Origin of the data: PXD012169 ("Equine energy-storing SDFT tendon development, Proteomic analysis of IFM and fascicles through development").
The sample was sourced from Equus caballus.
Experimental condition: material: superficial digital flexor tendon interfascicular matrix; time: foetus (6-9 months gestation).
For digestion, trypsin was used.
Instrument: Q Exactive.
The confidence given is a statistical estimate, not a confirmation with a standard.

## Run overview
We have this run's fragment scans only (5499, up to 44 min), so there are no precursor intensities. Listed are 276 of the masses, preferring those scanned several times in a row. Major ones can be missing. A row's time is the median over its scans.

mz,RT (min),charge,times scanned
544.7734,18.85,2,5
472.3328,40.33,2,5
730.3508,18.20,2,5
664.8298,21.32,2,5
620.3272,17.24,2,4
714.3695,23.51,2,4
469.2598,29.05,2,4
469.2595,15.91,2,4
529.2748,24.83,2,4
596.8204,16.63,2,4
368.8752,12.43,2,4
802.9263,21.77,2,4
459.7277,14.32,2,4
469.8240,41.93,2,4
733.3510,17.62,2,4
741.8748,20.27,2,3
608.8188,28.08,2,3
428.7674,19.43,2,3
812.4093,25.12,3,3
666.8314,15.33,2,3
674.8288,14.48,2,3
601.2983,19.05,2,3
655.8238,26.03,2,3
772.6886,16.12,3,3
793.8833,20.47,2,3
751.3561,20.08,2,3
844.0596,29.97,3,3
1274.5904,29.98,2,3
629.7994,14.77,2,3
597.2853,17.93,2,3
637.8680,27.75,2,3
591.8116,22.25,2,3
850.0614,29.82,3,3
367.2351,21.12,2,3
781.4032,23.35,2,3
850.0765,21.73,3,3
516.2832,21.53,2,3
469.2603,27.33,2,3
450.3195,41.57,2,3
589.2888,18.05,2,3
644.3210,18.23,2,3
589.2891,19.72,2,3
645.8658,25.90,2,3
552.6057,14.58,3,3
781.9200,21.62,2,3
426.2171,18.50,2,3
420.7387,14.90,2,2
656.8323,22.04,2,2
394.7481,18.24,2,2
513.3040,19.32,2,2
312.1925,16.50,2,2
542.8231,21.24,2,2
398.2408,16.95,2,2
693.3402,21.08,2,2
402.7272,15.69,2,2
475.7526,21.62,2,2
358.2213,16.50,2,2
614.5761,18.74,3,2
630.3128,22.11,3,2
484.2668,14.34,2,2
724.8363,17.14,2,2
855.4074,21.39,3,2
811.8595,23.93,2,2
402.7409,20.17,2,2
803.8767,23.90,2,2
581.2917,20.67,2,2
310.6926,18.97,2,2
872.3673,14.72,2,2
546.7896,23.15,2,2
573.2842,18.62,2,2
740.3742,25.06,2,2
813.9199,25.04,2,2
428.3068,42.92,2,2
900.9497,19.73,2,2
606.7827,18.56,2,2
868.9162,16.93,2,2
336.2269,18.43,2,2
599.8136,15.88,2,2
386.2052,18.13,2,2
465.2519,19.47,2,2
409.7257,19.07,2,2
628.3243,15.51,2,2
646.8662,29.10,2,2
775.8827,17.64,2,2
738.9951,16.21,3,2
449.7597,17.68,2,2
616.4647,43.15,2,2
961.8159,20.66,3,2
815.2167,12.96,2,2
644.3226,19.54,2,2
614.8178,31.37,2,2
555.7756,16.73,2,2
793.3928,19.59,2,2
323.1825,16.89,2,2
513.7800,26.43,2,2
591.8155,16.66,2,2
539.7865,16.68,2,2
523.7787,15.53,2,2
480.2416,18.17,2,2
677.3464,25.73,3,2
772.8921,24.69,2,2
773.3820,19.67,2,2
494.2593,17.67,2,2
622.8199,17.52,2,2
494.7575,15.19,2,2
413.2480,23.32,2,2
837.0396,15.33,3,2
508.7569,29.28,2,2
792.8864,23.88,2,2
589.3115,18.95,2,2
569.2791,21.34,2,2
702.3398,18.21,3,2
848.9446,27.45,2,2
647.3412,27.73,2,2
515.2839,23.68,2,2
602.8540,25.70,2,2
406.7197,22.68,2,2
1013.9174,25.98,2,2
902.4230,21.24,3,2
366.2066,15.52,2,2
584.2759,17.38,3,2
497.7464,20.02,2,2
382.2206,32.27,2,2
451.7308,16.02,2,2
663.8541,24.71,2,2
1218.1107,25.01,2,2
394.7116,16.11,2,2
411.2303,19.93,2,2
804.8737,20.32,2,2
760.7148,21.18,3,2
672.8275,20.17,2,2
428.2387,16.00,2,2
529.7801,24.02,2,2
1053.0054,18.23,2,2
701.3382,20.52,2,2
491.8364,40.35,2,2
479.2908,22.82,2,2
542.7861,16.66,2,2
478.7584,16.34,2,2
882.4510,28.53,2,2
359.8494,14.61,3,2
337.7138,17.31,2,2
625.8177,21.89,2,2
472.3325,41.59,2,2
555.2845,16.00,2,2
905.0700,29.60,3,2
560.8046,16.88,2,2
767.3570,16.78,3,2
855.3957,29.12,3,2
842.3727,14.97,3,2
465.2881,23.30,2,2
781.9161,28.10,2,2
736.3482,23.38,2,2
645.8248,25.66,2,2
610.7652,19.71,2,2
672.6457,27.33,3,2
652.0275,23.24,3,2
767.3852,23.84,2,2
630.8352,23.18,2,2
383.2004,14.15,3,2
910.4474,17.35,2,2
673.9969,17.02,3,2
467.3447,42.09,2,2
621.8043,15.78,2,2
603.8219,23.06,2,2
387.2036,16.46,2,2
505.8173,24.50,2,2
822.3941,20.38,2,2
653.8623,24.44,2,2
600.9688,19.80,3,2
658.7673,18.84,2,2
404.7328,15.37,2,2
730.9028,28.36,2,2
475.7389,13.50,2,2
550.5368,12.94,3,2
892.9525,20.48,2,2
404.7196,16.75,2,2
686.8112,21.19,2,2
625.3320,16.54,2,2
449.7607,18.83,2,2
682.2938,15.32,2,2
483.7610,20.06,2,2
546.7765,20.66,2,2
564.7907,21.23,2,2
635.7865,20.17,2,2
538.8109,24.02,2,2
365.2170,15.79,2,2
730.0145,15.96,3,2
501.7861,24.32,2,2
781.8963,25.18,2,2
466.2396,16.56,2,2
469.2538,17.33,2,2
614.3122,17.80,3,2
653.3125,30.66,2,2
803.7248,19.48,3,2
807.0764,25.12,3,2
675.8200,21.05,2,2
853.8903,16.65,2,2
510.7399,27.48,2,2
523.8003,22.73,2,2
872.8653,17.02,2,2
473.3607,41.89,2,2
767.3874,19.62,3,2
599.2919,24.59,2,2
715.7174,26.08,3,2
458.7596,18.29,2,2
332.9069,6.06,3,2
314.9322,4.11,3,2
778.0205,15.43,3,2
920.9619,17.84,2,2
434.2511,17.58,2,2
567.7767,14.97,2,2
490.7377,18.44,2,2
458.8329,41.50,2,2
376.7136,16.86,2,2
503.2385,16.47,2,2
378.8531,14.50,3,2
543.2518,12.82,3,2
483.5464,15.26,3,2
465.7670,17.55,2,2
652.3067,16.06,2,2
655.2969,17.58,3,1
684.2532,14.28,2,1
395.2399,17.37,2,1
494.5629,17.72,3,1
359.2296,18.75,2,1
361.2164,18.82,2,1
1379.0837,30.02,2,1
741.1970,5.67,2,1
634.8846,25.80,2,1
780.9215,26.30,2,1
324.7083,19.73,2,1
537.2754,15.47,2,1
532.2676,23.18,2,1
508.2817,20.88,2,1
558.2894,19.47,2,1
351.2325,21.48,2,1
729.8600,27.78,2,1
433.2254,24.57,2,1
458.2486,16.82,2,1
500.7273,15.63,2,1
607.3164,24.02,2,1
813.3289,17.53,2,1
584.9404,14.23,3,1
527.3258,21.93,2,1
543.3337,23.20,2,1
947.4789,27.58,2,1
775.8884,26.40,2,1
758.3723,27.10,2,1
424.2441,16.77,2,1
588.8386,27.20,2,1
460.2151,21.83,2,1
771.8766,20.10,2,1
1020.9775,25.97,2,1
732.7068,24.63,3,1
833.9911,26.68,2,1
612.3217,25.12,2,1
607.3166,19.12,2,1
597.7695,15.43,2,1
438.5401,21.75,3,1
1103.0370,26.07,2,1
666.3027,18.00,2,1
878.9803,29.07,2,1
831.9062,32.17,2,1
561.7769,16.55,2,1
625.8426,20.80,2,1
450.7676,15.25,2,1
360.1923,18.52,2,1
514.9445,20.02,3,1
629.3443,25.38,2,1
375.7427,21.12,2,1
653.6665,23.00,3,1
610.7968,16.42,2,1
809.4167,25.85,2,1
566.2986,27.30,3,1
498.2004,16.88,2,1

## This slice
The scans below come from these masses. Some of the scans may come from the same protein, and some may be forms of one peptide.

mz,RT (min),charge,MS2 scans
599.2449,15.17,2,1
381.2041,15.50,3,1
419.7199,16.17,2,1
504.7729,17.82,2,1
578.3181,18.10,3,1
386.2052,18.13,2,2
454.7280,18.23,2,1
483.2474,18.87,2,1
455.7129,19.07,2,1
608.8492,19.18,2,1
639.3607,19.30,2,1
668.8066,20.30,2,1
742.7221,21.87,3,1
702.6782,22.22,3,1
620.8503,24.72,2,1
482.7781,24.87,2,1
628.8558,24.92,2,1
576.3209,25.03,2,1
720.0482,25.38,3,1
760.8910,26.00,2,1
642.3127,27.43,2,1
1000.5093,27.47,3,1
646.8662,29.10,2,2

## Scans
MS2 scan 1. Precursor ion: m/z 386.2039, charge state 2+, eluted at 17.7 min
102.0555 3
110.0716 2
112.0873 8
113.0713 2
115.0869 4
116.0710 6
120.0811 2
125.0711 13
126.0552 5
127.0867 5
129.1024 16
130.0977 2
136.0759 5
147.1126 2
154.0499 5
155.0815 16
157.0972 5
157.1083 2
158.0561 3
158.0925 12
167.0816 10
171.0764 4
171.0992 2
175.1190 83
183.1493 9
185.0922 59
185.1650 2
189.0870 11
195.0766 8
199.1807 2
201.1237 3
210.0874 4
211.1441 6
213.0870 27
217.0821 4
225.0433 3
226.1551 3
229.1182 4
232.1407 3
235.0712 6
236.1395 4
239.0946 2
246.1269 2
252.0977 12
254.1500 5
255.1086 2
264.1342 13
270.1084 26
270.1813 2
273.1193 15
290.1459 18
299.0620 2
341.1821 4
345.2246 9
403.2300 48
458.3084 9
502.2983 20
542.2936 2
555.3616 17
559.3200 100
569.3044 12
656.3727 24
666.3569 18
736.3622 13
Peak identities: 175.1190 is y1 +R, 290.1459 is y2 +D, 403.2300 is y3 +L, 502.2983 is y4 +V, 559.3200 is y5 +G, 656.3727 is y6 +P, 213.0870 is b2 +DP, 270.1084 is b3 +G, 157.1083 is y1-H2O, 158.0925 is y1-NH3, 273.1193 is y2-NH3, 542.2936 is y5-NH3, 195.0766 is b2-H2O, 252.0977 is b3-H2O, 185.0922 is a2, 127.0867 is int. PG-CO, 129.1024 is int. GV-CO, 155.0815 is int. PG, 157.0972 is int. GV, 201.1237 is int. LD-CO, 229.1182 is int. LD, 254.1500 is int. PGV, 270.1813 is int. GVL, 112.0873 is R-NH3 immonium
Leading candidate: DPGVLDR
Estimated probability: 0.99
Also possible: nothing close
Protein: Protein S100 (S100A11, F7BND9)

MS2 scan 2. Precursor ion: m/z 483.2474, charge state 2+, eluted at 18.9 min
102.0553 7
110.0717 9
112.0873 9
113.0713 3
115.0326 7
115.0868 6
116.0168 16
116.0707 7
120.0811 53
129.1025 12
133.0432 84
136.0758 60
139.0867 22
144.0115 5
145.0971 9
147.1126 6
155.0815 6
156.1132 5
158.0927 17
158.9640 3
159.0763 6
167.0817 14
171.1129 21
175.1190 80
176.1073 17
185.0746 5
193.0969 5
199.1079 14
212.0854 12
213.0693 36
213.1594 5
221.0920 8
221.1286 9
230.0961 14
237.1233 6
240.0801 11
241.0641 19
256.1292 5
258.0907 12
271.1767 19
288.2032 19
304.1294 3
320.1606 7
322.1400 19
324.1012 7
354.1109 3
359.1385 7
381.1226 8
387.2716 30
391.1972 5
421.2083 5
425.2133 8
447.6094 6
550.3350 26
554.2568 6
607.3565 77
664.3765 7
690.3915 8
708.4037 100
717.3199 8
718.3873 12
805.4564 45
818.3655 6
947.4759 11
Peak identities: 175.1190 is y1 +R, 288.2032 is y2 +L, 387.2716 is y3 +V, 550.3350 is y4 +Y, 607.3565 is y5 +G, 708.4037 is y6 +T, 805.4564 is y7 +P, 258.0907 is b2 +C(+57.02)P, 359.1385 is b3 +T, 158.0927 is y1-NH3, 271.1767 is y2-NH3, 690.3915 is y6-H2O, 240.0801 is b2-H2O, 133.0432 is a1, 230.0961 is a2, 159.0763 is int. TG, 171.1129 is int. PT-CO, 193.0969 is int. GY-CO, 199.1079 is int. PT, 213.1594 is int. VL, 221.0920 is int. GY, 256.1292 is int. PTG, 304.1294 is int. TGY-H2O, 320.1606 is int. GYV, 322.1400 is int. TGY, 421.2083 is int. TGYV, 112.0873 is R-NH3 immonium, 136.0758 is Y immonium
Leading candidate: C(+57.02)PTGYVLR
Estimated probability: 0.99
Also possible: nothing close
Protein: Fibrillin-1 (FBN1, F7CKI7)
Apparently also in the isolation window: FTYEYSR, charge 2, m/z 483.22; its peaks: 425.2133 is y3, 554.2568 is y4, 717.3199 is y5, 818.3655 is y6

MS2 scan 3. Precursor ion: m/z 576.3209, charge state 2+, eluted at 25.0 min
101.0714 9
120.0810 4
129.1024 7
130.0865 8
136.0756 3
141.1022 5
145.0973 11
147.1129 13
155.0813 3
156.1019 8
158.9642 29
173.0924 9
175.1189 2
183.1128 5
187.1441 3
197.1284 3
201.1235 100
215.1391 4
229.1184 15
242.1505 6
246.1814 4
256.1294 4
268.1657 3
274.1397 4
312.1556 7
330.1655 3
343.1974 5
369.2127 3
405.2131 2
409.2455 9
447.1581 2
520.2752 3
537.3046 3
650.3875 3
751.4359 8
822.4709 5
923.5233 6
Peak identities: 147.1129 is y1 +K, 246.1814 is y2 +V, 409.2455 is y3 +Y, 537.3046 is y4 +Q, 650.3875 is y5 +L, 751.4359 is y6 +T, 822.4709 is y7 +A, 923.5233 is y8 +T, 229.1184 is b2 +DI, 330.1655 is b3 +T, 129.1024 is y1-H2O, 130.0865 is y1-NH3, 520.2752 is y4-NH3, 312.1556 is b3-H2O, 201.1235 is a2, 145.0973 is int. TA-CO, 155.0813 is int. TA-H2O, 173.0924 is int. TA, 187.1441 is int. IT-CO, 197.1284 is int. IT-H2O, 215.1391 is int. IT, 242.1505 is int. LQ, 256.1294 is int. TAT-H2O, 274.1397 is int. TAT, 343.1974 is int. TLQ, 405.2131 is int. LQY, 101.0714 is Q immonium, 136.0756 is Y immonium
Leading candidate: DITATLQYVK
Estimated probability: 0.99
Also possible: nothing close
Protein: von Willebrand factor (VWF, A0A9L0R734)

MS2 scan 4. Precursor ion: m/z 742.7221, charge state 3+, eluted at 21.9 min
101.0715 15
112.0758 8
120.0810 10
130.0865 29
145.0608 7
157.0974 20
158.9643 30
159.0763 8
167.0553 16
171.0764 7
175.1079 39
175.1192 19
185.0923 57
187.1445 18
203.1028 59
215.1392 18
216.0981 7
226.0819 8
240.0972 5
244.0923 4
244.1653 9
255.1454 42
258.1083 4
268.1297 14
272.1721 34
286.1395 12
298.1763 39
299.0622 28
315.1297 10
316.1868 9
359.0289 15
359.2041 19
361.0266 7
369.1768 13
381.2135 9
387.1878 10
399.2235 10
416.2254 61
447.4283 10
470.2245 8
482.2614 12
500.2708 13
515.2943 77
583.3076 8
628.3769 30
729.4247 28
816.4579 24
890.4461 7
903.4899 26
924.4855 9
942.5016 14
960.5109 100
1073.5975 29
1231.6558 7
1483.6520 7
Peak identities: 175.1192 is y1 +R, 272.1721 is y2 +P, 359.2041 is y3 +S, 416.2254 is y4 +G, 515.2943 is y5 +V, 628.3769 is y6 +I, 729.4247 is y7 +T, 816.4579 is y8 +S, 903.4899 is y9 +S, 960.5109 is y10 +G, 1073.5975 is y11 +L, 1231.6558 is y13 +SA, 203.1028 is b2 +TT, 316.1868 is b3 +I, 255.1454 is y2-NH3, 942.5016 is y10-H2O, 185.0923 is b2-H2O, 298.1763 is b3-H2O, 399.2235 is b4-H2O, 500.2708 is b5-H2O, 890.4461 is b9-H2O, 175.1079 is a2, 145.0608 is int. GS, 157.0974 is int. VG, 159.0763 is int. SA, 187.1445 is int. TI-CO, 215.1392 is int. TI
Leading candidate: TTITTTTTSSSALGSSTIVGSPR
Estimated probability: 0.99
Also possible: nothing close
Protein: Myeloid associated differentiation marker (MYADM, F7D6J0)

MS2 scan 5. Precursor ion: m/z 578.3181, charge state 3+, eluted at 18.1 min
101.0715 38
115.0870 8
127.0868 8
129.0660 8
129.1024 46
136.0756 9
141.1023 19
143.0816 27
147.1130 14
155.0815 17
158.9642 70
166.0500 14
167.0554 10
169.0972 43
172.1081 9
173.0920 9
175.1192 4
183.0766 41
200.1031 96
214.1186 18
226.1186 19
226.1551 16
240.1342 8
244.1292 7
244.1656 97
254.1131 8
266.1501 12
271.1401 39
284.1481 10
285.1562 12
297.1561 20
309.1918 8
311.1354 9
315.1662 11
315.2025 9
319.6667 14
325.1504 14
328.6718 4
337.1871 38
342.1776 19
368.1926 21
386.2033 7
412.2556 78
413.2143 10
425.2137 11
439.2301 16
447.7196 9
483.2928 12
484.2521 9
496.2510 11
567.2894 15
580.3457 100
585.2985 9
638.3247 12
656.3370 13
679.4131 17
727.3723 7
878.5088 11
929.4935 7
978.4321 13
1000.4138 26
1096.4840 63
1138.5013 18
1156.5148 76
Peak identities: 147.1130 is y1 +K, 244.1656 is y2 +P, 315.2025 is y3 +A, 412.2556 is y4 +P, 483.2928 is y5 +A, 580.3457 is y6 +P, 679.4131 is y7 +V, 878.5088 is y9 +AQ, 200.1031 is b2 +AQ, 271.1401 is b3 +A, 342.1776 is b4 +A, 413.2143 is b5 +A, 484.2521 is b6 +A, 585.2985 is b7 +T, 656.3370 is b8 +A, 727.3723 is b9 +A, 129.1024 is y1-H2O, 226.1551 is y2-H2O, 183.0766 is b2-NH3, 254.1131 is b3-NH3, 325.1504 is b4-NH3, 567.2894 is b7-H2O, 638.3247 is b8-H2O, 172.1081 is a2, 115.0870 is int. AA-CO, 141.1023 is int. PA-CO, 143.0816 is int. AA, 155.0815 is int. AT-H2O, 169.0972 is int. PA, 173.0920 is int. AT, 214.1186 is int. AAA, 226.1186 is int. AAT-H2O, 240.1342 is int. APA, 244.1292 is int. AAT, 266.1501 is int. PAP, 285.1562 is int. AAAA, 315.1662 is int. AAAT, 337.1871 is int. PAPA, 101.0715 is Q immonium
Leading candidate: AQAAAATAAQAQVPAPAPK
Estimated probability: 0.99
Also possible: nothing close
Protein: Ribosomal protein L29 (RPL29, A0A9L0SIR1)

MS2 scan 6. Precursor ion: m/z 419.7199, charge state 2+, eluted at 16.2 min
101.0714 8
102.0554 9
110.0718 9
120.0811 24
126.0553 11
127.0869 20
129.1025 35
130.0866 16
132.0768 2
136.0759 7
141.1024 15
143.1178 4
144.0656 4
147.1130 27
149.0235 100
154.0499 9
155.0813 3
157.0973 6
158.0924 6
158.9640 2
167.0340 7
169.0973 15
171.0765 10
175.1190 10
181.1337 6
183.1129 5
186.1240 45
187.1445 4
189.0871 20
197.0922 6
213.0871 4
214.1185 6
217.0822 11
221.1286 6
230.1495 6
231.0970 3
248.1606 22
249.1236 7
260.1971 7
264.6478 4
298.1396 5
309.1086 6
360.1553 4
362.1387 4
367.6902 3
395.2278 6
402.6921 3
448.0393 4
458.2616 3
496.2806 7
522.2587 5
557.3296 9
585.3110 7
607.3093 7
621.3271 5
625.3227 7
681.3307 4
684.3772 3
Peak identities: 147.1130 is y1 +K, 248.1606 is y2 +T, 395.2278 is y3 +F, 496.2806 is y4 +T, 625.3227 is y5 +E, 214.1185 is b2 +NV, 129.1025 is y1-H2O, 130.0866 is y1-NH3, 230.1495 is y2-H2O, 607.3093 is y5-H2O, 197.0922 is b2-NH3, 186.1240 is a2, 102.0554 is E immonium, 120.0811 is F immonium
Leading candidate: NVETFTK
Estimated probability: 0.98
Also possible: nothing close
Protein: Dolichyl-diphosphooligosaccharide--protein glycosyltransferase subunit 1 (RPN1, A0A3Q2HGV6)

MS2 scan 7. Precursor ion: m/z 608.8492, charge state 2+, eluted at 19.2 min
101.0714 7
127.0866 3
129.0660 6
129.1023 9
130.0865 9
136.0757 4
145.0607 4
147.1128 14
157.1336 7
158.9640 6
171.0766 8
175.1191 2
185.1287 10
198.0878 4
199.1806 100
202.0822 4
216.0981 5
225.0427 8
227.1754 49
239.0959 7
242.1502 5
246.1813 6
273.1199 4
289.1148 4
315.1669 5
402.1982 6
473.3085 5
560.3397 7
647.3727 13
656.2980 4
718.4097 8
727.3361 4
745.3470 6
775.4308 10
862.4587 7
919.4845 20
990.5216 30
Peak identities: 147.1128 is y1 +K, 246.1813 is y2 +V, 473.3085 is y4 +NL, 560.3397 is y5 +S, 647.3727 is y6 +S, 718.4097 is y7 +A, 775.4308 is y8 +G, 862.4587 is y9 +S, 919.4845 is y10 +G, 990.5216 is y11 +A, 227.1754 is b2 +IL, 129.1023 is y1-H2O, 130.0865 is y1-NH3, 199.1806 is a2, 101.0714 is int. AG-CO, 129.0660 is int. AG, 145.0607 is int. GS, 157.1336 is int. LA-CO, 185.1287 is int. LA, 198.0878 is int. AGS-H2O, 202.0822 is int. SN, 216.0981 is int. AGS, 242.1502 is int. LAG, 273.1199 is int. AGSG, 289.1148 is int. SSN, 315.1669 is int. SNL, 402.1982 is int. SSNL
Leading candidate: ILAGSGASSNLVK
Estimated probability: 0.99
Also possible: nothing close
Protein: von Willebrand factor (VWF, A0A9L0R734)

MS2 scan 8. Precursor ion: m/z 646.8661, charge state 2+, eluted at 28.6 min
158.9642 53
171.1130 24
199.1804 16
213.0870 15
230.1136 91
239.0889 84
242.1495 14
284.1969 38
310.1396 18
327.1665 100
Peak identities: 230.1136 is y2 +PN, 327.1665 is y3 +P, 171.1130 is b2 +VA, 284.1969 is b3 +L, 213.0870 is y2-NH3, 310.1396 is y3-NH3, 242.1495 is int. LQ
Leading candidate: VALILQNVDPPN
Estimated probability: 0.90
Also possible: nothing close
Protein: 1,4-alpha-glucan-branching enzyme (GBE1, Q6EAS5)

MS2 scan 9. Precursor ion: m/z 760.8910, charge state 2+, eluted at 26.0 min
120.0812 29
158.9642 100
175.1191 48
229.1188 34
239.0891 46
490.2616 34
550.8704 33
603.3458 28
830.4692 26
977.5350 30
Peak identities: 175.1191 is y1 +R, 490.2616 is y4 +LSD, 603.3458 is y5 +L, 830.4692 is y7 +QV, 977.5350 is y8 +F, 229.1188 is b2 +ID, 120.0812 is F immonium
Leading candidate: IDSGGNFQVLLSDR
Estimated probability: 0.90
Also possible: nothing close
Protein: von Willebrand factor (VWF, A0A9L0R734)

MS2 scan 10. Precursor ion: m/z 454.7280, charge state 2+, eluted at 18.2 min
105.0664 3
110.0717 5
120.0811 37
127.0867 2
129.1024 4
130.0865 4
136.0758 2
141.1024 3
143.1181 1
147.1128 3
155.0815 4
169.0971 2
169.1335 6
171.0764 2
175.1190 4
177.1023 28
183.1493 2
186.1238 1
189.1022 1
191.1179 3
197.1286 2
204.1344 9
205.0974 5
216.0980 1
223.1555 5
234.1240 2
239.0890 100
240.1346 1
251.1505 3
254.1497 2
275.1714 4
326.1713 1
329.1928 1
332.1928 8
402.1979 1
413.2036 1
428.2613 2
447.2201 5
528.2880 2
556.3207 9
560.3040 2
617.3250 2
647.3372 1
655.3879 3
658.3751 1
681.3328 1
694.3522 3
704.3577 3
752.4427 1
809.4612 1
Peak identities: none
Leading candidate: no peptide assigned

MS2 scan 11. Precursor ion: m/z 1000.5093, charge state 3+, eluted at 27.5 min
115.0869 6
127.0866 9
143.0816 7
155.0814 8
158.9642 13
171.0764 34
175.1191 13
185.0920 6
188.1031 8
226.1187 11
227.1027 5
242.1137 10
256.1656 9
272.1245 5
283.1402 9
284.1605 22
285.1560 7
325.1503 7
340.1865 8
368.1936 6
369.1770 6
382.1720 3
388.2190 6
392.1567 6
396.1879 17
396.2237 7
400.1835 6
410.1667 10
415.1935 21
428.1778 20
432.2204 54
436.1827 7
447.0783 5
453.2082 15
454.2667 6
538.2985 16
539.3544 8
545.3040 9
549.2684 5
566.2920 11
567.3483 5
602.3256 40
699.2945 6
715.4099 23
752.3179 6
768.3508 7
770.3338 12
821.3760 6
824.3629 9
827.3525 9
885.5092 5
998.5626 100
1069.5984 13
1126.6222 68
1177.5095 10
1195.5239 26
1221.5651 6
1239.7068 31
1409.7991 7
Peak identities: none
Leading candidate: not identified

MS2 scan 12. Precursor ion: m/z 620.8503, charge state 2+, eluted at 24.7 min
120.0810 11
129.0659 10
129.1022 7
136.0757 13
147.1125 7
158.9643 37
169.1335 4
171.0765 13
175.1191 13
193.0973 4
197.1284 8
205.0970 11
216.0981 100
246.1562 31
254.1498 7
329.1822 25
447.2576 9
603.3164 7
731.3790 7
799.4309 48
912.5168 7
Peak identities: 175.1191 is y1 +R, 246.1562 is y2 +A, 603.3164 is y5 +IED, 799.4309 is y7 +PV, 912.5168 is y8 +I, 216.0981 is b2 +TN, 329.1822 is b3 +I, 169.1335 is int. PV-CO, 197.1284 is int. PV
Leading candidate: TNIIPVIEDAR
Estimated probability: 0.99
Also possible: nothing close
Protein: Fibrillarin (FBL, F6TIM4)

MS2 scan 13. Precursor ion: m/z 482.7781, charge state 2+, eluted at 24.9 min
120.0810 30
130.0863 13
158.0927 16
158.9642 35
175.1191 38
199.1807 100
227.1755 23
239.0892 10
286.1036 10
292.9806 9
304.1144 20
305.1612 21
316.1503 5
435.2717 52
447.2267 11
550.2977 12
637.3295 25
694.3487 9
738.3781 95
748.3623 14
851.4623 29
Peak identities: 175.1191 is y1 +R, 435.2717 is y3 +LF, 550.2977 is y4 +D, 637.3295 is y5 +S, 738.3781 is y6 +T, 851.4623 is y7 +L, 227.1755 is b2 +IL, 158.0927 is y1-NH3, 305.1612 is y2-NH3, 199.1807 is a2, 286.1036 is int. TSD-H2O, 304.1144 is int. TSD, 316.1503 is int. SDL, 120.0810 is F immonium
Leading candidate: ILTSDLFR
Estimated probability: 0.99
Also possible: nothing close
Protein: von Willebrand factor (VWF, A0A9L0R734)

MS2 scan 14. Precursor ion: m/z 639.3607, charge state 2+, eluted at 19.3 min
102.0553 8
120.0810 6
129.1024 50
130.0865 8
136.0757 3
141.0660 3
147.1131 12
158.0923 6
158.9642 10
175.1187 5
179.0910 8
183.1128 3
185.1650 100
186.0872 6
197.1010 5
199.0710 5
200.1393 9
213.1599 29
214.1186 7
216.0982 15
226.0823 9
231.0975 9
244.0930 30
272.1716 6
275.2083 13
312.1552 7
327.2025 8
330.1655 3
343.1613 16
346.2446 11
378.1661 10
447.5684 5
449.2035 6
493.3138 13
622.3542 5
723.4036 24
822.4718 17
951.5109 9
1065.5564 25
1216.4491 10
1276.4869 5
Peak identities: 147.1131 is y1 +K, 275.2083 is y2 +K, 346.2446 is y3 +A, 493.3138 is y4 +F, 622.3542 is y5 +E, 723.4036 is y6 +T, 822.4718 is y7 +V, 951.5109 is y8 +E, 1065.5564 is y9 +N, 213.1599 is b2 +LV, 327.2025 is b3 +N, 129.1024 is y1-H2O, 130.0865 is y1-NH3, 185.1650 is a2, 200.1393 is int. AK, 214.1186 is int. VN, 216.0982 is int. NE-CO, 226.0823 is int. NE-H2O, 231.0975 is int. TE, 244.0930 is int. NE, 312.1552 is int. EVT-H2O, 330.1655 is int. EVT, 343.1613 is int. VNE, 378.1661 is int. TEF, 449.2035 is int. TEFA, 102.0553 is E immonium, 120.0810 is F immonium
Leading candidate: LVNEVTEFAKK
Estimated probability: 0.99
Also possible: nothing close
Protein: Albumin (ALB, P35747)

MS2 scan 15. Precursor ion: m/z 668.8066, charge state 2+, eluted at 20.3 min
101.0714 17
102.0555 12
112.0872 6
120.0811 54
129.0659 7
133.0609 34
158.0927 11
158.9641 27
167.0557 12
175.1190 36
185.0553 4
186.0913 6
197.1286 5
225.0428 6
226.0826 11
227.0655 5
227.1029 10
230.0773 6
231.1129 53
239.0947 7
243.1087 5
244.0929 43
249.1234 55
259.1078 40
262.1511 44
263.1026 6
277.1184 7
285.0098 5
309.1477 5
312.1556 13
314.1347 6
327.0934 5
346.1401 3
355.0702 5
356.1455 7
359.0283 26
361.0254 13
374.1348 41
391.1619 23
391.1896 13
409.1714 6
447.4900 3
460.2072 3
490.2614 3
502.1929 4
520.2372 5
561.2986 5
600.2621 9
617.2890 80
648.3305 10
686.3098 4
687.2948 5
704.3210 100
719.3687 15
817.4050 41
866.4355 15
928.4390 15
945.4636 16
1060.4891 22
Peak identities: 175.1190 is y1 +R, 262.1511 is y2 +S, 391.1896 is y3 +E, 520.2372 is y4 +E, 617.2890 is y5 +P, 309.1477 is y5^2+, 704.3210 is y6 +S, 817.4050 is y7 +L, 945.4636 is y8 +Q, 1060.4891 is y9 +D, 277.1184 is b2 +EF, 158.0927 is y1-NH3, 600.2621 is y5-NH3, 686.3098 is y6-H2O, 687.2948 is y6-NH3, 928.4390 is y8-NH3, 259.1078 is b2-H2O, 374.1348 is b3-H2O, 502.1929 is b4-H2O, 102.0555 is a1, 249.1234 is a2, 227.1029 is int. PE, 244.0929 is int. DQ, 263.1026 is int. FD, 314.1347 is int. SPE, 356.1455 is int. PEE, 391.1619 is int. FDQ, 101.0714 is Q immonium, 112.0872 is R-NH3 immonium, 120.0811 is F immonium
Leading candidate: EFDQLSPEESR
Estimated probability: 0.99
Also possible: nothing close
Protein: Reticulocalbin-3 (RCN3, F6Q6A8)

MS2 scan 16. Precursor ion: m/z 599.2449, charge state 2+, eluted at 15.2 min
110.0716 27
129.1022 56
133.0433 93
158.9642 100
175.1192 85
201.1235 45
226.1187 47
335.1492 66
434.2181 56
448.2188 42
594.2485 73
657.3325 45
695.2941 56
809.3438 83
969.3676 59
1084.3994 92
Peak identities: 175.1192 is y1 +R, 335.1492 is y2 +C(+57.02), 434.2181 is y3 +V, 594.2485 is y4 +C(+57.02), 695.2941 is y5 +T, 809.3438 is y6 +N, 969.3676 is y7 +C(+57.02), 1084.3994 is y8 +D, 201.1235 is a2, 133.0433 is C(cam) immonium
Leading candidate: IDC(+57.02)NTC(+57.02)VC(+57.02)R
Estimated probability: 0.99
Also possible: nothing close
Protein: von Willebrand factor (VWF, A0A9L0R734)

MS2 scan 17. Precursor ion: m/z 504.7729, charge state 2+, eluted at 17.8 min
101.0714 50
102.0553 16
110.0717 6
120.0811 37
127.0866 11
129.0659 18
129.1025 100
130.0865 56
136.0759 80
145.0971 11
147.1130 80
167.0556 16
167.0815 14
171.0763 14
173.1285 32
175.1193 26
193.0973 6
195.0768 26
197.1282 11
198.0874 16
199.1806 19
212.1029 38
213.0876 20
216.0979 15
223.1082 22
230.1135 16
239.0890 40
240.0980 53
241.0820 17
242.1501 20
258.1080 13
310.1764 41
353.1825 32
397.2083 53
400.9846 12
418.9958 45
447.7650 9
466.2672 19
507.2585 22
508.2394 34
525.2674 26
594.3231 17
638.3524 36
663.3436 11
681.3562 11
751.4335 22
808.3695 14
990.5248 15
Peak identities: 147.1130 is y1 +K, 310.1764 is y2 +Y, 397.2083 is y3 +S, 525.2674 is y4 +Q, 638.3524 is y5 +I, 751.4335 is y6 +I, 258.1080 is b2 +QE, 129.1025 is y1-H2O, 130.0865 is y1-NH3, 507.2585 is y4-H2O, 508.2394 is y4-NH3, 240.0980 is b2-H2O, 241.0820 is b2-NH3, 353.1825 is b3-H2O, 466.2672 is b4-H2O, 594.3231 is b5-H2O, 681.3562 is b6-H2O, 101.0714 is a1, 230.1135 is a2, 198.0874 is int. QS-H2O, 216.0979 is int. QS, 242.1501 is int. IQ, 102.0553 is E immonium, 136.0759 is Y immonium
Leading candidate: QEIIQSYK
Estimated probability: 0.99
Also possible: nothing close
Protein: Annexin (ANXA6, F6W787)

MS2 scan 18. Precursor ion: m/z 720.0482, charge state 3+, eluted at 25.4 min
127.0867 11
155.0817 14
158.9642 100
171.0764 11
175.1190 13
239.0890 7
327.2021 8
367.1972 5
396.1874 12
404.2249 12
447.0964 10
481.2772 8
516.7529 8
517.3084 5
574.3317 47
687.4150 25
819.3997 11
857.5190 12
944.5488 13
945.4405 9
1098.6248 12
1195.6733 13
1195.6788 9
Peak identities: 175.1190 is y1 +R, 404.2249 is y4 +TGA, 517.3084 is y5 +I, 574.3317 is y6 +G, 687.4150 is y7 +I, 857.5190 is y9 +GL, 944.5488 is y10 +S, 1098.6248 is y12 +GP, 1195.6788 is y13 +P, 945.4405 is b11-H2O, 127.0867 is int. GP-CO, 155.0817 is int. GP, 171.0764 is int. P(+15.99)G, 367.1972 is int. PP(+15.99)GV, 396.1874 is int. P(+15.99)GPQ
Leading candidate: GSP(+15.99)GPQGPP(+15.99)GVPGPSGLIGITGAR
Estimated probability: 0.30
Also possible: anything else - 0.70
Protein: Collagen type III alpha 1 chain (COL3A1, A0A9L0T3T3), if the peptide is right

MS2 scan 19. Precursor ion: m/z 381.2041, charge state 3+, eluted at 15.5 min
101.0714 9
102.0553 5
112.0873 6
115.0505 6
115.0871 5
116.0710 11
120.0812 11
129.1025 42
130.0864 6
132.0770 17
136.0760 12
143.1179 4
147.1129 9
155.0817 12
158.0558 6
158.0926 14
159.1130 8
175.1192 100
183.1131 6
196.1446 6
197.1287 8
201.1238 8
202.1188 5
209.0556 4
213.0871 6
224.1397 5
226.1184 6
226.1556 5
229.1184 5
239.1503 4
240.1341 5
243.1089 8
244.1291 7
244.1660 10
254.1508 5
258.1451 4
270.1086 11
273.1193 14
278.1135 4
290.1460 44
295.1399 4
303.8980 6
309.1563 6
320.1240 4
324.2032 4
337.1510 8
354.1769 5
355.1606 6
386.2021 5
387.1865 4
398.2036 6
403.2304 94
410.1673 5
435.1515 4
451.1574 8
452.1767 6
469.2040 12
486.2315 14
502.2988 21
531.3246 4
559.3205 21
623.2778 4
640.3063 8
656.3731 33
Against scan 1, the neutral mass is about 370.20 Da heavier. Shared peaks include that scan's y1, y2, y3, y4, y5 and y6. Shifted by that mass: that scan's b3 to 640.3063 (b6 here).
Peak identities: 175.1192 is y1 +R, 290.1460 is y2 +D, 403.2304 is y3 +L, 202.1188 is y3^2+, 502.2988 is y4 +V, 559.3205 is y5 +G, 656.3731 is y6 +P, 386.2021 is y7^2+ +D, 243.1089 is b2 +NQ, 486.2315 is b4 +KD, 640.3063 is b6 +PG, 158.0926 is y1-NH3, 273.1193 is y2-NH3, 354.1769 is b3-NH3, 469.2040 is b4-NH3, 623.2778 is b6-NH3, 155.0817 is int. PG, 201.1238 is int. LD-CO, 213.0871 is int. DP, 229.1184 is int. LD, 244.1291 is int. KD, 254.1508 is int. PGV, 270.1086 is int. DPG, 398.2036 is int. KDPG, 101.0714 is Q immonium, 112.0873 is R-NH3 immonium
Leading candidate: NQKDPGVLDR
Estimated probability: 0.99
Also possible: nothing close
Protein: Protein S100 (S100A11, F7BND9)

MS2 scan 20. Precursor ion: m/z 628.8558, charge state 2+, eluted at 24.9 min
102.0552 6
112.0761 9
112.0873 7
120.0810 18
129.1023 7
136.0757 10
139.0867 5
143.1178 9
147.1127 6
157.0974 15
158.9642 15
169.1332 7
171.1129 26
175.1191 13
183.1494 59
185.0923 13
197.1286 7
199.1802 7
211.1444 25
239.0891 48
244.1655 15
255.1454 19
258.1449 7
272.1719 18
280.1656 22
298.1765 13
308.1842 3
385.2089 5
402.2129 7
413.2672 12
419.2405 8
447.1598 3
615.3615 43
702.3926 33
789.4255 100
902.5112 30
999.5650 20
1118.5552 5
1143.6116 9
Peak identities: 175.1191 is y1 +R, 272.1719 is y2 +P, 419.2405 is y3 +F, 615.3615 is y5 +PV, 702.3926 is y6 +S, 789.4255 is y7 +S, 902.5112 is y8 +L, 999.5650 is y9 +P, 1143.6116 is y11 +GS, 171.1129 is b2 +LG, 258.1449 is b3 +S, 255.1454 is y2-NH3, 402.2129 is y3-NH3, 143.1178 is a2, 157.0974 is int. SP-CO, 169.1332 is int. PV-CO, 183.1494 is int. PL-CO, 185.0923 is int. SP, 197.1286 is int. PV, 211.1444 is int. PL, 280.1656 is int. SPL-H2O, 298.1765 is int. SPL, 385.2089 is int. SPLS, 112.0873 is R-NH3 immonium, 120.0810 is F immonium
Leading candidate: LGSPLSSPVFPR
Estimated probability: 0.99
Also possible: nothing close
Protein: Desmin (DES, A0A3Q2LUC4)

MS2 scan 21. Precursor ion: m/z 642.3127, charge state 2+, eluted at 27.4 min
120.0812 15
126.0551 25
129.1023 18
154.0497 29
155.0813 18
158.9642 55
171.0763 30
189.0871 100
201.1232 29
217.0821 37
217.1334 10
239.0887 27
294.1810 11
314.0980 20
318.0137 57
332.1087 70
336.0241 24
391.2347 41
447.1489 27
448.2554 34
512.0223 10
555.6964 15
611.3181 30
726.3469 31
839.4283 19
Peak identities: 294.1810 is y2 +FK, 391.2347 is y3 +P, 448.2554 is y4 +G, 611.3181 is y5 +Y, 726.3469 is y6 +D, 839.4283 is y7 +L, 217.0821 is b2 +SE, 332.1087 is b3 +D, 129.1023 is y1-H2O, 314.0980 is b3-H2O, 189.0871 is a2, 155.0813 is int. GP, 120.0812 is F immonium
Leading candidate: SEDLLDYGPFK
Estimated probability: 0.99
Also possible: nothing close
Protein: Dolichyl-diphosphooligosaccharide--protein glycosyltransferase subunit 1 (RPN1, A0A3Q2HGV6)

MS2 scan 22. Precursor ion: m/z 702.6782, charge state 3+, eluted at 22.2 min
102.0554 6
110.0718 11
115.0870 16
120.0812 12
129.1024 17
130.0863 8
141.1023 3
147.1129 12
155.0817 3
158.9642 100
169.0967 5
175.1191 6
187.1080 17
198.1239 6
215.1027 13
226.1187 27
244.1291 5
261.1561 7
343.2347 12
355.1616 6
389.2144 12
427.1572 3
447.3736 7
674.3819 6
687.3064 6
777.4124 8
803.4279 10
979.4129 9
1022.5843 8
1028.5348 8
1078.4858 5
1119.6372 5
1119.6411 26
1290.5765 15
Peak identities: 147.1129 is y1 +K, 389.2144 is y4 +GAN, 674.3819 is y7 +ATL, 803.4279 is y8 +E, 1028.5348 is y10 +PQ, 261.1561 is b2 +LF, 687.3064 is b6, 979.4129 is b8 +YE, 1078.4858 is b9 +V, 129.1024 is y1-H2O, 130.0863 is y1-NH3, 244.1291 is y2-NH3, 355.1616 is int. PQE, 427.1572 is int. SSHD, 102.0554 is E immonium, 110.0718 is H immonium, 120.0812 is F immonium
Leading candidate: LFSSHDYEVPQEATLGANK
Estimated probability: 0.90
Also possible: nothing close
Protein: peptidylprolyl isomerase (FKBP10, A0A9L0T2S0)

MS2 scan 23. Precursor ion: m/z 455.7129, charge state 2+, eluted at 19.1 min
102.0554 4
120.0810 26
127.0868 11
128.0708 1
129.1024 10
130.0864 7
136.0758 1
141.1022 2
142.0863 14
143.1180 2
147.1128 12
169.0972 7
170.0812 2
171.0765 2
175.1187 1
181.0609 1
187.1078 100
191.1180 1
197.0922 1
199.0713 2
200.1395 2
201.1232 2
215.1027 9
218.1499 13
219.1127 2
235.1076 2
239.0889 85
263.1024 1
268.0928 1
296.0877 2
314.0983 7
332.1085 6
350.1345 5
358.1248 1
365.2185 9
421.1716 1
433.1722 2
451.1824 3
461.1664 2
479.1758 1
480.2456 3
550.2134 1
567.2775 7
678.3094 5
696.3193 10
Peak identities: 147.1128 is y1 +K, 218.1499 is y2 +A, 365.2185 is y3 +F, 480.2456 is y4 +D, 567.2775 is y5 +S, 696.3193 is y6 +E, 215.1027 is b2 +DV, 129.1024 is y1-H2O, 130.0864 is y1-NH3, 200.1395 is y2-H2O, 201.1232 is y2-NH3, 678.3094 is y6-H2O, 197.0922 is b2-H2O, 187.1078 is a2, 191.1180 is int. FA-CO, 219.1127 is int. FA, 235.1076 is int. DF-CO, 263.1024 is int. DF, 314.0983 is int. ESD-H2O, 332.1085 is int. ESD, 350.1345 is int. SDF, 421.1716 is int. SDFA, 479.1758 is int. ESDF, 102.0554 is E immonium, 120.0810 is F immonium
Leading candidate: DVESDFAK
Estimated probability: 0.99
Also possible: nothing close
Protein: Protein disulfide-isomerase (P4HB, F7B821)

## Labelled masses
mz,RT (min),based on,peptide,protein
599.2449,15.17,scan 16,IDC(+57.02)NTC(+57.02)VC(+57.02)R,VWF
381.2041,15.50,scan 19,NQKDPGVLDR,S100A11
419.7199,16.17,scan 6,NVETFTK,RPN1
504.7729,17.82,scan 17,QEIIQSYK,ANXA6
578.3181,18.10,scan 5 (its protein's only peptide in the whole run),AQAAAATAAQAQVPAPAPK,RPL29 (rests on one peptide)
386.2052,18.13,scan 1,DPGVLDR,S100A11
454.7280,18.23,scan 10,no label,-
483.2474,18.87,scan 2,C(+57.02)PTGYVLR,FBN1
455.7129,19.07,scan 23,DVESDFAK,P4HB
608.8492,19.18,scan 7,ILAGSGASSNLVK,VWF
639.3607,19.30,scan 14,LVNEVTEFAKK,ALB
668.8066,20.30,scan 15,EFDQLSPEESR,RCN3
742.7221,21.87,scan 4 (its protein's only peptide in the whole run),TTITTTTTSSSALGSSTIVGSPR,MYADM (rests on one peptide)
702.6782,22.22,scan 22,LFSSHDYEVPQEATLGANK,FKBP10
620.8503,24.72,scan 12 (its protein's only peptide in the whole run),TNIIPVIEDAR,FBL (rests on one peptide)
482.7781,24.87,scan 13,ILTSDLFR,VWF
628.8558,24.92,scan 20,LGSPLSSPVFPR,DES
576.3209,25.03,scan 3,DITATLQYVK,VWF
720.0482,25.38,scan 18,GSP(+15.99)GPQGPP(+15.99)GVPGPSGLIGITGAR (only a guess),"COL3A1, if the peptide is right"
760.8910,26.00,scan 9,IDSGGNFQVLLSDR,VWF
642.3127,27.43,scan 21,SEDLLDYGPFK,RPN1
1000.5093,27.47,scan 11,no label,-
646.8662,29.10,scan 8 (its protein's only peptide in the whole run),VALILQNVDPPN,GBE1 (rests on one peptide)

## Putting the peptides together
- Scans 1 and 19: 2 peptides of Protein S100 (S100A11, F7BND9). These scans cover residues 53-62 of its 105 residues.
- Scans 3, 7, 9, 13 and 16: 5 peptides of von Willebrand factor (VWF, A0A9L0R734). These scans cover residues 255-268, 959-967, 1177-1184, 1954-1966 and 2841-2850 of its 2928 residues.
- Scans 6 and 21: 2 peptides of Dolichyl-diphosphooligosaccharide--protein glycosyltransferase subunit 1 (RPN1, A0A3Q2HGV6). These scans cover residues 183-189 and 196-206 of its 625 residues.